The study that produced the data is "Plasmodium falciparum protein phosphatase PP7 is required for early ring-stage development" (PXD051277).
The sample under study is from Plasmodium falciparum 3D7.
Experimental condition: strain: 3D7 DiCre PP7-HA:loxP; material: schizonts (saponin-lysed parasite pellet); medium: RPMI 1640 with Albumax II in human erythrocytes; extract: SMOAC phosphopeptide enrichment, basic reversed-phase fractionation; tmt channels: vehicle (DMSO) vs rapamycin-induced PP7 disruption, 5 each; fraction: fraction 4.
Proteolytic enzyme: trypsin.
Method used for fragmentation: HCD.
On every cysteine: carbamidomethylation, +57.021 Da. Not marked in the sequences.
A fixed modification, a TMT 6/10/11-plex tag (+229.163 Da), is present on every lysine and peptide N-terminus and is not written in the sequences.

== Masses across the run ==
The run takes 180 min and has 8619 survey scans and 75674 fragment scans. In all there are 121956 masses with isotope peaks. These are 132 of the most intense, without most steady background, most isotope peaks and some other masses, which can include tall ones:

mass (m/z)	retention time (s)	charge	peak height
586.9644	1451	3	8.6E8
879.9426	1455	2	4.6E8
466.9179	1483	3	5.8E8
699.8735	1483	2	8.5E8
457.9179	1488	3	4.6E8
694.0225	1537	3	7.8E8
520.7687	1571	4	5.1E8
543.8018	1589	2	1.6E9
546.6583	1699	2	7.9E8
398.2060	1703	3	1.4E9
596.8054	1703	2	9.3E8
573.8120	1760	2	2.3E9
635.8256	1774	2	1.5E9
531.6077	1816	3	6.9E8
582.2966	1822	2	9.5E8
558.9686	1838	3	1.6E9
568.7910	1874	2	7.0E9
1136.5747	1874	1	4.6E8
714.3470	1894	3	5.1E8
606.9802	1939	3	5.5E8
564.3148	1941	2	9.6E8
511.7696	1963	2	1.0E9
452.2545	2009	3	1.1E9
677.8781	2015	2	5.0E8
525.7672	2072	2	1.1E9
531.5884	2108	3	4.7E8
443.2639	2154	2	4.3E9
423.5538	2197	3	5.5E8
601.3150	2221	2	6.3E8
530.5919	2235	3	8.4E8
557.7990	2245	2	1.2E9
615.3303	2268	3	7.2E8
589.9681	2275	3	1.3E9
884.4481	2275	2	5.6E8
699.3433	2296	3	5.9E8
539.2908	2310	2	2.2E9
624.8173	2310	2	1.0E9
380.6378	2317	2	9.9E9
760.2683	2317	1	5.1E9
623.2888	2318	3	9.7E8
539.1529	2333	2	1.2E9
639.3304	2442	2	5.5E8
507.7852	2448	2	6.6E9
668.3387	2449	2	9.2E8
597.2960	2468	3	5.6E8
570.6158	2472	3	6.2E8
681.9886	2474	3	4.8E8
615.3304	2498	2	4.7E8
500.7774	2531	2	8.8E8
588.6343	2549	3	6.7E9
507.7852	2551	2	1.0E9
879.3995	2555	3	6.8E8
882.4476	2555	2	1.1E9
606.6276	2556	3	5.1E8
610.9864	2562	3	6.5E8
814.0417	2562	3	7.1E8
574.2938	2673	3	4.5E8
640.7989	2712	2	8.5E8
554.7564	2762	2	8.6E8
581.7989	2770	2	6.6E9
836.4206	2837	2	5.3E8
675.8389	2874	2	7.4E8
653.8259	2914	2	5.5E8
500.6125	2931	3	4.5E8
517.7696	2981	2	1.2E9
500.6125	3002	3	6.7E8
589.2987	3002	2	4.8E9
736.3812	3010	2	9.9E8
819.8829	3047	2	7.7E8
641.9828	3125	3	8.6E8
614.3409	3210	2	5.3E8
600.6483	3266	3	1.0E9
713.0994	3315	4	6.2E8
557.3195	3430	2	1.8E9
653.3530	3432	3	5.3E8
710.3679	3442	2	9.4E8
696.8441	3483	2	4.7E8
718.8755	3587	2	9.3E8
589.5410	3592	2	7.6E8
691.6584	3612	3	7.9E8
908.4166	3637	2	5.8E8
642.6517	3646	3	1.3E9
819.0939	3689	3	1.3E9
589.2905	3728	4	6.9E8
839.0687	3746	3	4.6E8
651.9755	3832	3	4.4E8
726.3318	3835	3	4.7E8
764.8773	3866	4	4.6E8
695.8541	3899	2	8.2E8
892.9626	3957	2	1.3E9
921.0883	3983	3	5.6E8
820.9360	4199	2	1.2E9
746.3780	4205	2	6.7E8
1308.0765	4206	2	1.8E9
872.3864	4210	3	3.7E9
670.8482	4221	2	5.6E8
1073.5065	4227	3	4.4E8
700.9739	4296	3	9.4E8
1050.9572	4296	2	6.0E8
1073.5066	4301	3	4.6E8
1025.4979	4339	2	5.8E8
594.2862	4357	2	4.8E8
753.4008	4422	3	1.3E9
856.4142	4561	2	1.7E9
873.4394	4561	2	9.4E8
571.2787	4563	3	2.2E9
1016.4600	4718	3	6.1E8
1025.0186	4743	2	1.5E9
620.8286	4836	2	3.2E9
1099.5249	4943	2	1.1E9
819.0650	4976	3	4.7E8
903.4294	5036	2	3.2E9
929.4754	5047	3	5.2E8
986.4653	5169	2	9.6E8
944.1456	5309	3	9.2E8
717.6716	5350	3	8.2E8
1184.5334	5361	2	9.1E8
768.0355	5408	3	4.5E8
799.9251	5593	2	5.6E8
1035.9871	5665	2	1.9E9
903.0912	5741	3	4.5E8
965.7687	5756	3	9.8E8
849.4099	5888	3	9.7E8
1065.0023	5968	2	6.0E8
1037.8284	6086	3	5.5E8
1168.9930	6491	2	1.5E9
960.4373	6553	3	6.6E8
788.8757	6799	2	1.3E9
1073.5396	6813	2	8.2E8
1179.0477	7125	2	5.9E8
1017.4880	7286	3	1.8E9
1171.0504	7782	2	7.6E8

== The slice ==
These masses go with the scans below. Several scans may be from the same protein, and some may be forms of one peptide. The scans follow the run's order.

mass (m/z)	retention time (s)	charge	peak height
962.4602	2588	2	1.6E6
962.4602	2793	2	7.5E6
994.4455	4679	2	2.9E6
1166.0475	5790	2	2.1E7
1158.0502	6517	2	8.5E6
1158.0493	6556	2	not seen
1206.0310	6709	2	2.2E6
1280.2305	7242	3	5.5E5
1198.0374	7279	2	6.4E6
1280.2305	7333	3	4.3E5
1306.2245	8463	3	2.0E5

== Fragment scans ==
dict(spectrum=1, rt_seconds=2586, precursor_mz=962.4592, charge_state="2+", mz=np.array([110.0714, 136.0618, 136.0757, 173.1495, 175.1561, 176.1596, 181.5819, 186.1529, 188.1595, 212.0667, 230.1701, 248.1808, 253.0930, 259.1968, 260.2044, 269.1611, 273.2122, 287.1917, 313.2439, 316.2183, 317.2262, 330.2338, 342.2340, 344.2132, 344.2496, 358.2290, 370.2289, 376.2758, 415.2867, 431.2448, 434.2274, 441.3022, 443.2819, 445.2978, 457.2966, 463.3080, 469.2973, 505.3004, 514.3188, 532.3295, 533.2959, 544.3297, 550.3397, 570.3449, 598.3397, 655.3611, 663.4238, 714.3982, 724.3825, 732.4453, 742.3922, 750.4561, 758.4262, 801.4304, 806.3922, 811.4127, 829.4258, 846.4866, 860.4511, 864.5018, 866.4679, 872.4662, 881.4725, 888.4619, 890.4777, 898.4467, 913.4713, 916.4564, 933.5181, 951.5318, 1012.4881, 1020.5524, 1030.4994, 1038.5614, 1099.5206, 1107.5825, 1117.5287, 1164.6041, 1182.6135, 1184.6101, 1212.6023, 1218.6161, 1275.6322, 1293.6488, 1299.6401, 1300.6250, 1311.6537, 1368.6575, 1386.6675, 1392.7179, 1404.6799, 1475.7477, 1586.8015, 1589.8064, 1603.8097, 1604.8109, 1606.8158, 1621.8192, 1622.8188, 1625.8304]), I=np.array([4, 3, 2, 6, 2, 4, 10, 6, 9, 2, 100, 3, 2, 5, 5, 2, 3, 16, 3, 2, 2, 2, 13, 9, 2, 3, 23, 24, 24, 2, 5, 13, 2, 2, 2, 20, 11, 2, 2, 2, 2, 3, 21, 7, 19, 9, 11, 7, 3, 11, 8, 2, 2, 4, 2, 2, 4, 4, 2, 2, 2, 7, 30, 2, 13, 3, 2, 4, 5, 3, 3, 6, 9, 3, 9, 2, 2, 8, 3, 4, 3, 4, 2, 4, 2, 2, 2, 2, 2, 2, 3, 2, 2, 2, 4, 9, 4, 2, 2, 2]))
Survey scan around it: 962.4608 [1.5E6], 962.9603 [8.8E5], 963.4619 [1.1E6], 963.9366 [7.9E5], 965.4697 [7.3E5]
Annotation:
| m/z | ion |
|---|---|
| 230.1701 | tag ion |
| 259.1968 | a1 |
| 287.1917 | b1 |
| 370.2289 | b2-64 |
| 376.2758 | y1 |
| 434.2274 | b2 |
| 445.2978 | y2-18 |
| 463.3080 | y2 |
| 469.2973 | b3-64 |
| 505.3004 | a3 |
| 532.3295 | y3-18 |
| 533.2959 | b3 |
| 550.3397 | y3 |
| 598.3397 | b4-64 |
| 655.3611 | b5-64 |
| 663.4238 | y4 |
| 732.4453 | y5-18 |
| 742.3922 | b6-64 |
| 750.4561 | y5 |
| 806.3922 | b6 |
| 846.4866 | y6-18 |
| 864.5018 | y6 |
| 913.4713 | prec-98(2+) |
| 933.5181 | y7-18 |
| 951.5318 | y7 |
| 1020.5524 | y8-98 |
| 1107.5825 | y9-98 |
| 1164.6041 | y10-98 |
| 1293.6488 | y11-98 |
| 1392.7179 | y12-98 |
Best candidate: GM(ox)VEGSS(ph)SNSLSSK
Certainty: tentative, 50%
Alternatives: GM(ox)VEGSSS(ph)NSLSSK - doubtful, 35%; GM(ox)VEGS(ph)SSNSLSSK - doubtful, 10%

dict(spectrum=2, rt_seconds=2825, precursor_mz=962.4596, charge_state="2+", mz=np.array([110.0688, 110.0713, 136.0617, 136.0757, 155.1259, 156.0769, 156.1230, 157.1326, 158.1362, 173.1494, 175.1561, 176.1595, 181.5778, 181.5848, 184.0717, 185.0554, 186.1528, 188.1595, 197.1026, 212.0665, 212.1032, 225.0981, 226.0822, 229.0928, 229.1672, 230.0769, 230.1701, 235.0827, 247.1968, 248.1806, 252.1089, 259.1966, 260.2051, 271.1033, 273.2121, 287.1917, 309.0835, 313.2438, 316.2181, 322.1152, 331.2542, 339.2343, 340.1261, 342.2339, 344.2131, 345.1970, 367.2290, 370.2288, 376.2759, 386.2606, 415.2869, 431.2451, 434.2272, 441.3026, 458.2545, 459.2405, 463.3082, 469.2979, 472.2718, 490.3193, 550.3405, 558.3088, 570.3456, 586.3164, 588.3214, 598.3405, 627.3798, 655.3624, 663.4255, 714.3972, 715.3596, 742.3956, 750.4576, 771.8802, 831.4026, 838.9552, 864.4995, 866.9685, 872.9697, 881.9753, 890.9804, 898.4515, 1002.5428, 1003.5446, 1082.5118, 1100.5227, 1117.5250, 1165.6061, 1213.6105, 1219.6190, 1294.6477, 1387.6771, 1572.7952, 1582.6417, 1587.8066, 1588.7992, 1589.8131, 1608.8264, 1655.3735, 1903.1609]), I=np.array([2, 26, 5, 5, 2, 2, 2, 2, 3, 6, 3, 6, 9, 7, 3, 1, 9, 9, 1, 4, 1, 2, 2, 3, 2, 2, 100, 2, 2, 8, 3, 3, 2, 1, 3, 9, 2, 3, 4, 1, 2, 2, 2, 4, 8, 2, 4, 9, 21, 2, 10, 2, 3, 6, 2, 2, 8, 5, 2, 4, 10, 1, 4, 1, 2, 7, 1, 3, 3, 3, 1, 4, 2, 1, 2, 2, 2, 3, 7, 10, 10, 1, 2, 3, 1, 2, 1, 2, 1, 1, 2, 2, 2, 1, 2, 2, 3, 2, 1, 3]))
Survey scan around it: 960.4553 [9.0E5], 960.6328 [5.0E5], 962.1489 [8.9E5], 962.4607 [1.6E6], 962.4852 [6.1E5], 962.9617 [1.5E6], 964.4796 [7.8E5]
Annotation:
| m/z | ion |
|---|---|
| 230.1701 | tag ion |
| 259.1966 | a1 |
| 287.1917 | b1 |
| 370.2288 | b2-64 |
| 376.2759 | y1 |
| 434.2272 | b2 |
| 463.3082 | y2 |
| 469.2979 | b3-64 |
| 550.3405 | y3 |
| 598.3405 | b4-64 |
| 655.3624 | b5-64 |
| 663.4255 | y4 |
| 742.3956 | b6-64 |
| 750.4576 | y5 |
| 864.4995 | y6 |
| 1100.5227 | y8-18 |
Best candidate: GM(ox)VEGSS(ph)SNSLSSK
Certainty: tentative, 40%
Alternatives: GM(ox)VEGSSS(ph)NSLSSK - doubtful, 25%; GM(ox)VEGS(ph)SSNSLSSK - doubtful, 25%

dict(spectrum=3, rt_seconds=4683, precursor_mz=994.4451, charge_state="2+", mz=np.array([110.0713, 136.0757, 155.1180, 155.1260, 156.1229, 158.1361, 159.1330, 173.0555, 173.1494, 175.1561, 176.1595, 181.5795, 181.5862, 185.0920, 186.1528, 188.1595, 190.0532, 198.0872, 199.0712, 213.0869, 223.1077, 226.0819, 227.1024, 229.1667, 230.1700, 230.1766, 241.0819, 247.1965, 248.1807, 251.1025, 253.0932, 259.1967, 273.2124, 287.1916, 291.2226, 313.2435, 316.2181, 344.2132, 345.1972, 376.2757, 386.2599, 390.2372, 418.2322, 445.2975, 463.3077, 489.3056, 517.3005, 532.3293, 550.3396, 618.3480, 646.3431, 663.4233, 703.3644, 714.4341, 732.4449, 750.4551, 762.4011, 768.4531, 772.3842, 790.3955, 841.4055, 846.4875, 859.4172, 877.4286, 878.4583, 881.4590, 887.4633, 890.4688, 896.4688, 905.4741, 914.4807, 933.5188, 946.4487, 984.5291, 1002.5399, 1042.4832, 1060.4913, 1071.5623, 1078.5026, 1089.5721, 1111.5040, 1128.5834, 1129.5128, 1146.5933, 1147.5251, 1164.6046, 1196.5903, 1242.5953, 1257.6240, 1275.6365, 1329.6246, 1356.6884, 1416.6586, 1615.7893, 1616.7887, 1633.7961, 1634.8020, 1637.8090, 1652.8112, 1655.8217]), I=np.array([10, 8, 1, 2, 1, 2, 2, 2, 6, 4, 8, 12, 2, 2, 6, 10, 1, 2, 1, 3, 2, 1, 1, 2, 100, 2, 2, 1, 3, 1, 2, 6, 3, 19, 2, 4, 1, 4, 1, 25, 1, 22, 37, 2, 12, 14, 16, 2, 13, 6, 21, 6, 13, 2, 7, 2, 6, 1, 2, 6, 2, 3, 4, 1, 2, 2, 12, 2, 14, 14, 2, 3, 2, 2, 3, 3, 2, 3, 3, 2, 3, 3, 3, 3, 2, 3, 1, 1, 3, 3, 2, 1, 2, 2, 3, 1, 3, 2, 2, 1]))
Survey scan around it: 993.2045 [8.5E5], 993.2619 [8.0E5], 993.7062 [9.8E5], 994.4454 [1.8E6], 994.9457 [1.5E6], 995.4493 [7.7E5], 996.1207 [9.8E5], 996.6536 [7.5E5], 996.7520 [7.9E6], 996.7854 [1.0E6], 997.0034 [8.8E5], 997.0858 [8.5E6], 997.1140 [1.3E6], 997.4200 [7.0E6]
Annotation:
| m/z | ion |
|---|---|
| 230.1700 | tag ion |
| 259.1967 | a1 |
| 287.1916 | b1 |
| 376.2757 | y1 |
| 390.2372 | a2 |
| 418.2322 | b2 |
| 445.2975 | y2-18 |
| 463.3077 | y2 |
| 489.3056 | a3 |
| 517.3005 | b3 |
| 532.3293 | y3-18 |
| 550.3396 | y3 |
| 618.3480 | a4 |
| 646.3431 | b4 |
| 663.4233 | y4 |
| 703.3644 | b5 |
| 732.4449 | y5-98 |
| 762.4011 | a6 |
| 772.3842 | b6-18 |
| 790.3955 | b6 |
| 846.4875 | y6-98 |
| 859.4172 | b7-98 |
| 933.5188 | y7-98 |
| 946.4487 | b8-98 |
| 1060.4913 | b9-98 |
Best candidate: GMVEGSS(ph)SNS(ph)LSSK
Certainty: tentative, 55%
Alternatives: GMVEGSSS(ph)NS(ph)LSSK - tentative, 40%

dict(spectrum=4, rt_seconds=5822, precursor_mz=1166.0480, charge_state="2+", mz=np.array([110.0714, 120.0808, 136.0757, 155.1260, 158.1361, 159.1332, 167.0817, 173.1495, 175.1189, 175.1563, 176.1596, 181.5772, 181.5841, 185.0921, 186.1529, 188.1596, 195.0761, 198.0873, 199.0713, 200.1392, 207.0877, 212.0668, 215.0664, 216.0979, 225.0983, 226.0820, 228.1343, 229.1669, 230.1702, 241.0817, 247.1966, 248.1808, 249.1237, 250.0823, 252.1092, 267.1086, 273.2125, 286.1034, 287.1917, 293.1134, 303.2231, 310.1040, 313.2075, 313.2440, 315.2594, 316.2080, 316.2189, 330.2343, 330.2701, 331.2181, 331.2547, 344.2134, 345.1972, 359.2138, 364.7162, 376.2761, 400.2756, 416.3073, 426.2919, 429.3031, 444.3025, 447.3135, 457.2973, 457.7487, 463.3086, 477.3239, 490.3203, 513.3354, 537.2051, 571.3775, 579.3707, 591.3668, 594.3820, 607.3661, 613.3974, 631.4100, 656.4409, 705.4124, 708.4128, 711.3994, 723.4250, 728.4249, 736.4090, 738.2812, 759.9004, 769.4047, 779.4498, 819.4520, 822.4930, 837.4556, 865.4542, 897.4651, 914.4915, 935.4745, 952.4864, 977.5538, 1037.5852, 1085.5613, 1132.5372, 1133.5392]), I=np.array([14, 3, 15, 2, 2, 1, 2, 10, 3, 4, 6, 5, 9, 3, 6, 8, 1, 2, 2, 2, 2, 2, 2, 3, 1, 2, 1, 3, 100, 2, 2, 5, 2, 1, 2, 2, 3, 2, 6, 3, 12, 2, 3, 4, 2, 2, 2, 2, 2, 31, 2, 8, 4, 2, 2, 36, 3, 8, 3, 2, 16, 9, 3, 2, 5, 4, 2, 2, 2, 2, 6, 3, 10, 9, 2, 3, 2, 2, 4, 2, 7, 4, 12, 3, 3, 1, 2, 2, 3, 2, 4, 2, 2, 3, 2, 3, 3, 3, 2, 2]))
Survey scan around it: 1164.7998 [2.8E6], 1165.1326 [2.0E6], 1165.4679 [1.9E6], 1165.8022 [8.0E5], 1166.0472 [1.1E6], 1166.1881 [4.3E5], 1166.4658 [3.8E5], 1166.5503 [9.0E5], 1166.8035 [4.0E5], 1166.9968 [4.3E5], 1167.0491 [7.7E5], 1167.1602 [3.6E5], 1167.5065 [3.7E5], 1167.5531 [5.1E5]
Annotation:
| m/z | ion |
|---|---|
| 120.0808 | immonium F |
| 136.0757 | immonium Y |
| 230.1702 | tag ion |
| 303.2231 | a1 |
| 331.2181 | b1 |
| 376.2761 | y1 |
| 416.3073 | a2 |
| 426.2919 | b2-18 |
| 429.3031 | y2-18 |
| 444.3025 | b2 |
| 447.3135 | y2 |
| 579.3707 | a3 |
| 594.3820 | y3 |
| 607.3661 | b3 |
| 705.4124 | y4-18 |
| 708.4128 | a4 |
| 723.4250 | y4 |
| 736.4090 | b4 |
| 822.4930 | y5 |
| 837.4556 | a5 |
| 865.4542 | b5 |
| 1037.5852 | y7 |
Best candidate: TIYEES(ph)M(ox)DNTVEFAK
Certainty: leaning, 80%
Alternatives: TIYEESM(ox)DNT(ph)VEFAK - doubtful, 20%

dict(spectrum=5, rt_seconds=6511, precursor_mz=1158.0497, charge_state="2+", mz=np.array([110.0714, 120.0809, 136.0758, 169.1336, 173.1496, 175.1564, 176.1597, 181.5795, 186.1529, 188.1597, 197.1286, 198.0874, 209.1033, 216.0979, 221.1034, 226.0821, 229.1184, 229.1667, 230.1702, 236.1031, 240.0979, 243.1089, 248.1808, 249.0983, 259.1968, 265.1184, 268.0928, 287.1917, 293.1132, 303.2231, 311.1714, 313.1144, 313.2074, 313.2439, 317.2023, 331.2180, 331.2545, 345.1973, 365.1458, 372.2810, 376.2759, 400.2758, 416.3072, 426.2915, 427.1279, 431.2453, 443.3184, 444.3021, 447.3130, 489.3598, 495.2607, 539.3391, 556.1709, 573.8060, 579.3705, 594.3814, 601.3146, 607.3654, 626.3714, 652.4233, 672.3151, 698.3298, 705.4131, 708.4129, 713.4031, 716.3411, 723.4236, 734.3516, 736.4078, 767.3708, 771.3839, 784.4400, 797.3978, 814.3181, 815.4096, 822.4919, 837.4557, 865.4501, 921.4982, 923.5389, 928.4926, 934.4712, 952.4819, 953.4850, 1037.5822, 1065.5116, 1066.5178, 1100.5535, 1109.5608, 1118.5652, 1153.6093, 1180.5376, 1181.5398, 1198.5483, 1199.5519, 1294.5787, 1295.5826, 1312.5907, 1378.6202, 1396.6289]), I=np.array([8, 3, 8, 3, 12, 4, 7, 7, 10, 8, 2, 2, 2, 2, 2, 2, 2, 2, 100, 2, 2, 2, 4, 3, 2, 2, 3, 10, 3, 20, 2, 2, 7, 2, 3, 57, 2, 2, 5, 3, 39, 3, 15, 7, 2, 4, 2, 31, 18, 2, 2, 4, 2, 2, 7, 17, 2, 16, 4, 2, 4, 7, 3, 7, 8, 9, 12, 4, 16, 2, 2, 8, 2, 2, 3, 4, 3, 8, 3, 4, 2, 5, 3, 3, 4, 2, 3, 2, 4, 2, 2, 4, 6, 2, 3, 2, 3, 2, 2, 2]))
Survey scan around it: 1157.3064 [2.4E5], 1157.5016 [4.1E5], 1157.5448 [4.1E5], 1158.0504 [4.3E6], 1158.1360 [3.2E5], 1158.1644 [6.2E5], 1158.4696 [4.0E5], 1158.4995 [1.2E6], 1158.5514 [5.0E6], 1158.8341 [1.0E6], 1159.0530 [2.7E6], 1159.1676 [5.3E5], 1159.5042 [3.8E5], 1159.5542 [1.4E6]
Annotation:
| m/z | ion |
|---|---|
| 120.0809 | immonium F |
| 136.0758 | immonium Y |
| 198.0874 | int NT-18 |
| 216.0979 | int NT |
| 229.1184 | int VE |
| 230.1702 | tag ion |
| 265.1184 | int YE-28 |
| 293.1132 | int YE |
| 303.2231 | a1 |
| 331.2180 | b1 |
| 376.2759 | y1 |
| 416.3072 | a2 |
| 426.2915 | b2-18 |
| 444.3021 | b2 |
| 447.3130 | y2 |
| 579.3705 | a3 |
| 594.3814 | y3 |
| 607.3654 | b3 |
| 705.4131 | y4-18 |
| 708.4129 | a4 |
| 723.4236 | y4 |
| 736.4078 | b4 |
| 822.4919 | y5 |
| 837.4557 | a5 |
| 865.4501 | b5 |
| 923.5389 | y6 |
| 934.4712 | b6-98 |
| 1037.5822 | y7 |
| 1065.5116 | b7-98 |
| 1180.5376 | b8-98 |
| 1181.5398 | b8-98+i |
| 1294.5787 | b9-98 |
| 1295.5826 | b9-98+i |
Best candidate: TIYEES(ph)MDNTVEFAK
Certainty: fairly confident, 95%

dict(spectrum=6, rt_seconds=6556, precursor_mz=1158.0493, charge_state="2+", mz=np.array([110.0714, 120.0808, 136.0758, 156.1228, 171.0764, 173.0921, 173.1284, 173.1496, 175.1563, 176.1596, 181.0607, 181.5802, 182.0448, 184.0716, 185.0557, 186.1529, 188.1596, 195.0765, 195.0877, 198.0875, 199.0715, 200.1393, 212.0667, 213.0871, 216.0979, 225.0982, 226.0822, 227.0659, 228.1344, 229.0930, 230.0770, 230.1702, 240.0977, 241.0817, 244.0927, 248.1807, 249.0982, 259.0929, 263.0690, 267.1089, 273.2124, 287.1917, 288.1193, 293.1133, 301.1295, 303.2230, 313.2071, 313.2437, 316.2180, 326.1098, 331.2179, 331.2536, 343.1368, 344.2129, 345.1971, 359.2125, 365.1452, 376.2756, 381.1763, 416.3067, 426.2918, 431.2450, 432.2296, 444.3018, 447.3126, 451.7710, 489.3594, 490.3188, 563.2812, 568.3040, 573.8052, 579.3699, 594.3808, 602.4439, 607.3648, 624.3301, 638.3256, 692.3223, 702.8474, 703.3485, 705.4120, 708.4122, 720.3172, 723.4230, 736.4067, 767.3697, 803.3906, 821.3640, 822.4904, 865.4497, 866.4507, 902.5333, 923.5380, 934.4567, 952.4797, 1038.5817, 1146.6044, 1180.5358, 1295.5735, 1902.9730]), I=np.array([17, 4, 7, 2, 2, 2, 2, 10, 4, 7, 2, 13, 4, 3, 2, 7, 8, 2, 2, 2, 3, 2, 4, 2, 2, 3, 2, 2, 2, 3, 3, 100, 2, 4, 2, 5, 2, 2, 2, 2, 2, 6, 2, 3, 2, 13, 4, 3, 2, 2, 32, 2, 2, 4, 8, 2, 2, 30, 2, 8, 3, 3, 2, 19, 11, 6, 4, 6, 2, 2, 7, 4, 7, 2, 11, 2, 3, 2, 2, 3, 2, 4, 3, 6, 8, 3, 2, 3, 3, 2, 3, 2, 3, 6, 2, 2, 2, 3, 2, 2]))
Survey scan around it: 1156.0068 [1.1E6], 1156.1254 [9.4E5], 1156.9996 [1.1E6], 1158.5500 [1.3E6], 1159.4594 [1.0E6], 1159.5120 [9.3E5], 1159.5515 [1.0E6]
Same precursor as scan 5. The peaks in common include scan 5's b4, b5, y1, y2, y3, y4, y5 and y6.
Annotation:
| m/z | ion |
|---|---|
| 120.0808 | immonium F |
| 136.0758 | immonium Y |
| 230.1702 | tag ion |
| 303.2230 | a1 |
| 331.2179 | b1 |
| 376.2756 | y1 |
| 416.3067 | a2 |
| 426.2918 | b2-18 |
| 444.3018 | b2 |
| 447.3126 | y2 |
| 579.3699 | a3 |
| 594.3808 | y3 |
| 607.3648 | b3 |
| 705.4120 | y4-18 |
| 708.4122 | a4 |
| 723.4230 | y4 |
| 736.4067 | b4 |
| 822.4904 | y5 |
| 865.4497 | b5 |
| 923.5380 | y6 |
| 1180.5358 | b8-98 |
Best candidate: TIYEES(ph)MDNTVEFAK
Certainty: fairly confident, 95%

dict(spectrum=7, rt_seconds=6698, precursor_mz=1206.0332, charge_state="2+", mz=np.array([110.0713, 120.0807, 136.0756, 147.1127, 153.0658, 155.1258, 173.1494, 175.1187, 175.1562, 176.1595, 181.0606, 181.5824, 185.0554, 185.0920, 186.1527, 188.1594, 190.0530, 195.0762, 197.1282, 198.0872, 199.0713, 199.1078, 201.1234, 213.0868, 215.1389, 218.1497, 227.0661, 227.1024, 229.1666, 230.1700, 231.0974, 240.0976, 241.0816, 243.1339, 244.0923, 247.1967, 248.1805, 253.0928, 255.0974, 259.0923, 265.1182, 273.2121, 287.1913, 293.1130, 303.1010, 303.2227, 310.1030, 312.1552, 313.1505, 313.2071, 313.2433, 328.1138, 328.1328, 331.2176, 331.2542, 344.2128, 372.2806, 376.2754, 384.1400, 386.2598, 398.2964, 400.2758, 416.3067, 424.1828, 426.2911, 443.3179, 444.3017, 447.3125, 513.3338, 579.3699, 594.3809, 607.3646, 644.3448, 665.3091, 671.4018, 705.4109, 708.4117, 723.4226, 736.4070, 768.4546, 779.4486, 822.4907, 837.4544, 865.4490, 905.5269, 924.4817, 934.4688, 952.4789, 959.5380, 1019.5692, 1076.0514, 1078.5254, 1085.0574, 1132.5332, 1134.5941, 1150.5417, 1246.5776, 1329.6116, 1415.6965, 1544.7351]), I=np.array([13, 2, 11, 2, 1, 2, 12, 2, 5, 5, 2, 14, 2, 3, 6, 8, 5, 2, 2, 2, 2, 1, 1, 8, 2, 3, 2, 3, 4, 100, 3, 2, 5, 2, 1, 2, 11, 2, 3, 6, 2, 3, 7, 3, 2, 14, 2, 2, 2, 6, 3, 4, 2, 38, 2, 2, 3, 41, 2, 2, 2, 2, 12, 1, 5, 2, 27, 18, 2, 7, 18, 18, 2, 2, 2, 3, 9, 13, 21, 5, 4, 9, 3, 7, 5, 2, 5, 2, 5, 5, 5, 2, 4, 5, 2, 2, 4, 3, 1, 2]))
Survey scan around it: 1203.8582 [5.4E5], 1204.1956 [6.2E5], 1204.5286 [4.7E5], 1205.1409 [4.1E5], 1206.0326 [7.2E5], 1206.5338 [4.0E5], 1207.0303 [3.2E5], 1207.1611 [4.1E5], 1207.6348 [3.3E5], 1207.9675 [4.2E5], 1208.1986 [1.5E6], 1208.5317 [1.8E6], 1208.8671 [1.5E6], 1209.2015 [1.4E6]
Relative to scan 5, the neutral mass is about 95.97 Da heavier. The peaks in common include scan 5's b3, b4, b5, y1, y2, y3, y4 and y5.
Annotation:
| m/z | ion |
|---|---|
| 120.0807 | immonium F |
| 136.0756 | immonium Y |
| 230.1700 | tag ion |
| 231.0974 | int EE-28 |
| 241.0816 | int EE-18 |
| 259.0923 | int EE |
| 265.1182 | int YE-28 |
| 293.1130 | int YE |
| 303.2227 | a1 |
| 331.2176 | b1 |
| 376.2754 | y1 |
| 416.3067 | a2 |
| 426.2911 | b2-18 |
| 444.3017 | b2 |
| 447.3125 | y2 |
| 579.3699 | a3 |
| 594.3809 | y3 |
| 607.3646 | b3 |
| 705.4109 | y4-18 |
| 708.4117 | a4 |
| 723.4226 | y4 |
| 736.4070 | b4 |
| 822.4907 | y5 |
| 837.4544 | a5 |
| 865.4490 | b5 |
| 905.5269 | y6-98 |
| 934.4688 | b6-98 |
| 1019.5692 | y7-98 |
| 1134.5941 | y8-98 |
Best candidate: TIYEES(ph)M(ox)DNT(ph)VEFAK
Certainty: confident, 99%

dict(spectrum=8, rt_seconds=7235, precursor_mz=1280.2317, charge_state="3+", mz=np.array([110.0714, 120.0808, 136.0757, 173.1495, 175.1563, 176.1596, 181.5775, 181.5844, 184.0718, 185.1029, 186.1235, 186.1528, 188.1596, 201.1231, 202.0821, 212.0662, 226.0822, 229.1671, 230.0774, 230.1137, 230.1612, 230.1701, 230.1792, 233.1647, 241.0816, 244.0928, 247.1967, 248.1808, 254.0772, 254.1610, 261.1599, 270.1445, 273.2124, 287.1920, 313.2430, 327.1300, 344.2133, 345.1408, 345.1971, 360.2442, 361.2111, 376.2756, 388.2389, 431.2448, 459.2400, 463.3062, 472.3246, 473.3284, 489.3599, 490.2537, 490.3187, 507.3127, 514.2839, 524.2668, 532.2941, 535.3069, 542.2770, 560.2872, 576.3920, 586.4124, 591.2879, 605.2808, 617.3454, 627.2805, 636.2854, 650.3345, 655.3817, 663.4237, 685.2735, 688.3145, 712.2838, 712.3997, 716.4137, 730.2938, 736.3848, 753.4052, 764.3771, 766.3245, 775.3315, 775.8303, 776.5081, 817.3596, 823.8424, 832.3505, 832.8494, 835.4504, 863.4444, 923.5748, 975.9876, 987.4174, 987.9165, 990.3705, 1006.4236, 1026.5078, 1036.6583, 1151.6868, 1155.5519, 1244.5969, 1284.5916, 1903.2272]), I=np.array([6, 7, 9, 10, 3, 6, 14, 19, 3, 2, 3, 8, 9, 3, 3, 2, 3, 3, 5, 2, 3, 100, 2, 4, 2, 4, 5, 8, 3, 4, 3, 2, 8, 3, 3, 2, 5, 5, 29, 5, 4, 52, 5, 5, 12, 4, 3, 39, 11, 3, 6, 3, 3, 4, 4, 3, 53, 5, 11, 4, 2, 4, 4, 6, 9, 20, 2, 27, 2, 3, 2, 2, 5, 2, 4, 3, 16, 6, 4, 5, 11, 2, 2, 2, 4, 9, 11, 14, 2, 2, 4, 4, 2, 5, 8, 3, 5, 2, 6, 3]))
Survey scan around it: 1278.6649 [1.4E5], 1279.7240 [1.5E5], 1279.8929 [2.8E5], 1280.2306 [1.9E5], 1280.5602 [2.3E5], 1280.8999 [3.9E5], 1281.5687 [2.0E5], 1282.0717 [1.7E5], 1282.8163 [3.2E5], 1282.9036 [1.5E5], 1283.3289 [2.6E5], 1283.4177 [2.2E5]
Annotation:
| m/z | ion |
|---|---|
| 120.0808 | immonium F |
| 136.0757 | immonium Y |
| 230.1701 | tag ion |
| 327.1300 | int TQD-18 |
| 345.1408 | int TQD |
| 345.1971 | b1 |
| 376.2756 | y1 |
| 431.2448 | a2 |
| 459.2400 | b2 |
| 489.3599 | y2 |
| 532.2941 | a3 |
| 542.2770 | b3-18 |
| 560.2872 | b3 |
| 576.3920 | y3 |
| 636.2854 | b9-98(2+) |
| 663.4237 | y4 |
| 685.2735 | b9(2+) |
| 775.3315 | b11-98(2+) |
| 775.8303 | b11-98(2+)+i |
| 776.5081 | y5 |
| 832.3505 | b12-98(2+) |
| 832.8494 | b12-98(2+)+i |
| 923.5748 | y6 |
| 1036.6583 | y7 |
| 1151.6868 | y8 |
Best candidate: DNTPRS(ph)CNDYN(deam)NVNDS(ph)SNTQDIFISSLK picked at isotope +1
Certainty: leaning, 65%
Alternatives: DNTPRS(ph)CNDYNN(deam)VNDS(ph)SNTQDIFISSLK picked at isotope +1 - doubtful, 5%; something unlisted - doubtful, 30%

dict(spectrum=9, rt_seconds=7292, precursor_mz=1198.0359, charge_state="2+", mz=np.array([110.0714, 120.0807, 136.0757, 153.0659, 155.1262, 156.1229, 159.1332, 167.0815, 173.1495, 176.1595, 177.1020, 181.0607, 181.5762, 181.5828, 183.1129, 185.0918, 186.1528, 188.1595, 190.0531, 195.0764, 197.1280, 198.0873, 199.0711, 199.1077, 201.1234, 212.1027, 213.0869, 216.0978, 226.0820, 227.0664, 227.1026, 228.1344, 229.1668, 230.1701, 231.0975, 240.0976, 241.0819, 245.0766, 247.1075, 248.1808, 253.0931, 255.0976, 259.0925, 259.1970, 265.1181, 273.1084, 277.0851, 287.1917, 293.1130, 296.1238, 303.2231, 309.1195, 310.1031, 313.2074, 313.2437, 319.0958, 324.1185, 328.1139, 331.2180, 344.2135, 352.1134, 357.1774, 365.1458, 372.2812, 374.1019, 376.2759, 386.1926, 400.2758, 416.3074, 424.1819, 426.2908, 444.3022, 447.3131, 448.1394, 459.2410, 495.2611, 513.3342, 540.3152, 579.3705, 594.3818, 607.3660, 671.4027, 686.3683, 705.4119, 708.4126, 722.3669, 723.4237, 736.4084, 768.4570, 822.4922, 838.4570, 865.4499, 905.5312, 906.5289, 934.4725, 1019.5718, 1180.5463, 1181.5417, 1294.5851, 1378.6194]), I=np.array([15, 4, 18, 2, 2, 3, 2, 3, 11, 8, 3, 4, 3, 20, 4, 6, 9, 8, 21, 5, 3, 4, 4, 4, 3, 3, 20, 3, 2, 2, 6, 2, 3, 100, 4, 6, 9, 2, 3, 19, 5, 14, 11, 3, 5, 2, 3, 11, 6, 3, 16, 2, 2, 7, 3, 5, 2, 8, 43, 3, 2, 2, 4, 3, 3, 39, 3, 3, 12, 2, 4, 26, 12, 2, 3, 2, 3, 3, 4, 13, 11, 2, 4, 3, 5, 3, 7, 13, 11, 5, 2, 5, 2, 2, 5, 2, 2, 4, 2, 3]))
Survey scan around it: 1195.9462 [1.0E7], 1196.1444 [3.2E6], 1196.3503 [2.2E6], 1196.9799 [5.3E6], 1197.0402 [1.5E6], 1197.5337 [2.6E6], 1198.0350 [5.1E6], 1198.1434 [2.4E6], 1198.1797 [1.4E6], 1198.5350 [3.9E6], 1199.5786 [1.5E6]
Relative to scan 5, this peptide measures about 79.97 Da heavier. The peaks in common include that scan's b3, b4, b5, y1, y2, y3, y4 and y5.
Annotation:
| m/z | ion |
|---|---|
| 120.0807 | immonium F |
| 136.0757 | immonium Y |
| 230.1701 | tag ion |
| 303.2231 | a1 |
| 331.2180 | b1 |
| 376.2759 | y1 |
| 416.3074 | a2 |
| 426.2908 | b2-18 |
| 444.3022 | b2 |
| 447.3131 | y2 |
| 579.3705 | a3 |
| 594.3818 | y3 |
| 607.3660 | b3 |
| 705.4119 | y4-18 |
| 708.4126 | a4 |
| 723.4237 | y4 |
| 736.4084 | b4 |
| 822.4922 | y5 |
| 865.4499 | b5 |
| 905.5312 | y6-98 |
| 906.5289 | y6-98+i |
| 934.4725 | b6-98 |
| 1019.5718 | y7-98 |
| 1180.5463 | b8-98 |
| 1294.5851 | b9-98 |
Best candidate: TIYEES(ph)MDNT(ph)VEFAK
Certainty: confident, 99%

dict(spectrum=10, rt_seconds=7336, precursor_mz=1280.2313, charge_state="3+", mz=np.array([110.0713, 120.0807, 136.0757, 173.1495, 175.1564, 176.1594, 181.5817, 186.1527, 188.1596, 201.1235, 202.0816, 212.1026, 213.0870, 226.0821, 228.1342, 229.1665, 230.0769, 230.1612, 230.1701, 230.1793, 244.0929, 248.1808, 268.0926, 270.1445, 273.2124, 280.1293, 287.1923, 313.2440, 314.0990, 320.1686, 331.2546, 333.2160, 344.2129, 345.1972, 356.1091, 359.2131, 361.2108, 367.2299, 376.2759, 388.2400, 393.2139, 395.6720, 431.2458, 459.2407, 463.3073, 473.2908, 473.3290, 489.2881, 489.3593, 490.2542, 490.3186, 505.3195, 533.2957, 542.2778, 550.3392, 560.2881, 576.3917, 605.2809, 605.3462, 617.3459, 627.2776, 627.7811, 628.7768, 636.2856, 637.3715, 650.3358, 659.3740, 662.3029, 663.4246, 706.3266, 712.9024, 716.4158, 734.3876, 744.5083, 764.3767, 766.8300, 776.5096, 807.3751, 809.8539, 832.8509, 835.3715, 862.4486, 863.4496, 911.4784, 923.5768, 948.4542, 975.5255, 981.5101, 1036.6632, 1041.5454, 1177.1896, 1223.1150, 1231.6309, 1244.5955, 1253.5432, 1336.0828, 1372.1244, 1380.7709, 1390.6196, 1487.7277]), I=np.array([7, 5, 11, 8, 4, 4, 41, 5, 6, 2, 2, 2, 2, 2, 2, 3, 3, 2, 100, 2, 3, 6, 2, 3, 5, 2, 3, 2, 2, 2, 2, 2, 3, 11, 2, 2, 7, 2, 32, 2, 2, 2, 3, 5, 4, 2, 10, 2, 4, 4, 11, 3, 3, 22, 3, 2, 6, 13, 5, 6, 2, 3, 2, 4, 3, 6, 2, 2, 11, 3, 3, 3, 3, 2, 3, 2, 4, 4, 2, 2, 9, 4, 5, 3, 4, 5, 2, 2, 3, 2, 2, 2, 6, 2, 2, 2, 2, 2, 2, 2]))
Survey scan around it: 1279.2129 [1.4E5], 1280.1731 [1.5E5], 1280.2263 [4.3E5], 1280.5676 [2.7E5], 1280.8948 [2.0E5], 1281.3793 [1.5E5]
Annotation:
| m/z | ion |
|---|---|
| 120.0807 | immonium F |
| 136.0757 | immonium Y |
| 230.1701 | tag ion |
| 345.1972 | b1 |
| 376.2759 | y1 |
| 431.2458 | a2 |
| 459.2407 | b2 |
| 489.3593 | y2 |
| 542.2778 | b3-98 |
| 576.3917 | y3 |
| 636.2856 | b9-98(2+) |
| 663.4246 | y4 |
| 776.5096 | y5 |
| 923.5768 | y6 |
| 1036.6632 | y7 |
Best candidate: DNT(ph)PRSCNDYNNVNDS(ph)SNTQDIFISSLK picked at isotope +2
Certainty: doubtful, 10%
Alternatives: DNT(ph)PRSCNDYNNVNDSS(ph)NTQDIFISSLK picked at isotope +2 - doubtful, 10%; DNT(ph)PRSCNDY(ph)NNVNDSSNTQDIFISSLK picked at isotope +2 - doubtful, 10%; DNT(ph)PRSCNDYNNVNDSSNT(ph)QDIFISSLK picked at isotope +2 - doubtful, 5%; something unlisted - leaning, 65%

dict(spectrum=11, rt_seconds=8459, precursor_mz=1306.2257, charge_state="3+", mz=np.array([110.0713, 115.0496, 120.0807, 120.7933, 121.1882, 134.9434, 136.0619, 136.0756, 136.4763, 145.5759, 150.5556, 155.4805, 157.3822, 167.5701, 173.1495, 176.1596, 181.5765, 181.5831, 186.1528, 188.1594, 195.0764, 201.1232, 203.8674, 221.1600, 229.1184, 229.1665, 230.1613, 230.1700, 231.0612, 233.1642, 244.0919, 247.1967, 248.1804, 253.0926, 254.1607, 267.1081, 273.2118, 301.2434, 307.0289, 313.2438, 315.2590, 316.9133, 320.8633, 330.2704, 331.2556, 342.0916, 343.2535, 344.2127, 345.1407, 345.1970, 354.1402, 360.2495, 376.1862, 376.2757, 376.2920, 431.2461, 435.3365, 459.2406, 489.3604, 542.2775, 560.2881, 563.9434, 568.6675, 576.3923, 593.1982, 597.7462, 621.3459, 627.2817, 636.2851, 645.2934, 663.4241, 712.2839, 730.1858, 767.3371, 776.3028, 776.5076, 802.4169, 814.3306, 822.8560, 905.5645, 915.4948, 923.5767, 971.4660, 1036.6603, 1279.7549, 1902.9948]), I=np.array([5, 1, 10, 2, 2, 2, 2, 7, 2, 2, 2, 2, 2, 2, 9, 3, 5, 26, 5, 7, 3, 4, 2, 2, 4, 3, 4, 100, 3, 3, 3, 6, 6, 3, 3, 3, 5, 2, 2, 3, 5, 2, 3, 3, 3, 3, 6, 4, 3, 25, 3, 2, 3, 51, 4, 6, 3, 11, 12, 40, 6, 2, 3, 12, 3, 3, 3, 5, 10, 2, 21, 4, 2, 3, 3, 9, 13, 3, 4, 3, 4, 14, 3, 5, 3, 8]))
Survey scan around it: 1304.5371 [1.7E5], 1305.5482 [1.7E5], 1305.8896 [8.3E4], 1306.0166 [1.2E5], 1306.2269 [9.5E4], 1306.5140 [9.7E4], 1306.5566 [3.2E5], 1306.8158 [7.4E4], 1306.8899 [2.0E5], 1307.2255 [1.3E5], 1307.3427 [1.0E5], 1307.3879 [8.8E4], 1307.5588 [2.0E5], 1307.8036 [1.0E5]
Annotation:
| m/z | ion |
|---|---|
| 120.0807 | immonium F |
| 136.0756 | immonium Y |
| 230.1700 | tag ion |
| 345.1407 | int TQD |
| 345.1970 | b1 |
| 376.1862 | int DIF |
| 376.2757 | y1 |
| 431.2461 | a2 |
| 459.2406 | b2 |
| 489.3604 | y2 |
| 542.2775 | b3-98 |
| 576.3923 | y3 |
| 636.2851 | b9-98(2+) |
| 663.4241 | y4 |
| 776.5076 | y5 |
| 905.5645 | y6-18 |
| 923.5767 | y6 |
| 1036.6603 | y7 |
| 1279.7549 | y9 |
Best candidate: DNT(ph)PRSCNDY(ph)NNVNDS(ph)SNTQDIFISSLK
Certainty: doubtful, 10%
Alternatives: DNT(ph)PRSCNDY(ph)NNVNDSS(ph)NTQDIFISSLK - doubtful, 10%; DNT(ph)PRSCNDY(ph)NNVNDSSNT(ph)QDIFISSLK - doubtful, 5%; DNT(ph)PRSCNDYNNVNDS(ph)S(ph)NTQDIFISSLK - doubtful, 5%; something unlisted - leaning, 70%

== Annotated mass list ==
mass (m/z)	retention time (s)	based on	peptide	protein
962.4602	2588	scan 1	GM(ox)VEGSS(ph)SNSLSSK (site uncertain)	glutamate--cysteine ligase (Q8I2W4)
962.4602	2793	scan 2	GM(ox)VEGSS(ph)SNSLSSK (site uncertain)	glutamate--cysteine ligase (Q8I2W4)
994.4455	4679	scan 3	GMVEGSS(ph)SNS(ph)LSSK (site uncertain)	glutamate--cysteine ligase (Q8I2W4)
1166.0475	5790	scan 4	TIYEES(ph)M(ox)DNTVEFAK (site uncertain)	glutamate--cysteine ligase (Q8I2W4)
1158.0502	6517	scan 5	TIYEES(ph)MDNTVEFAK	glutamate--cysteine ligase (Q8I2W4)
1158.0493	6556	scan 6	TIYEES(ph)MDNTVEFAK	glutamate--cysteine ligase (Q8I2W4)
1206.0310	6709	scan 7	TIYEES(ph)M(ox)DNT(ph)VEFAK	glutamate--cysteine ligase (Q8I2W4)
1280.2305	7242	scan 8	DNTPRS(ph)CNDYN(deam)NVNDS(ph)SNTQDIFISSLK picked at isotope +1 (uncertain)	glutamate--cysteine ligase (Q8I2W4), if the peptide is right
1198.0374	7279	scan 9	TIYEES(ph)MDNT(ph)VEFAK	glutamate--cysteine ligase (Q8I2W4)
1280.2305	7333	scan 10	DNT(ph)PRSCNDYNNVNDS(ph)SNTQDIFISSLK picked at isotope +2 (only a guess)	glutamate--cysteine ligase (Q8I2W4), if the peptide is right
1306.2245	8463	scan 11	DNT(ph)PRSCNDY(ph)NNVNDS(ph)SNTQDIFISSLK (only a guess)	glutamate--cysteine ligase (Q8I2W4), if the peptide is right

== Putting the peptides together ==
- Scans 1, 2, 3, 4, 5, 6, 7 and 9: 2 peptides of glutamate--cysteine ligase (PF3D7_0918900, Q8I2W4). These scans cover residues 688-701 and 1042-1056 of its 1063 residues. Scans 8, 10 and 11 may belong here too.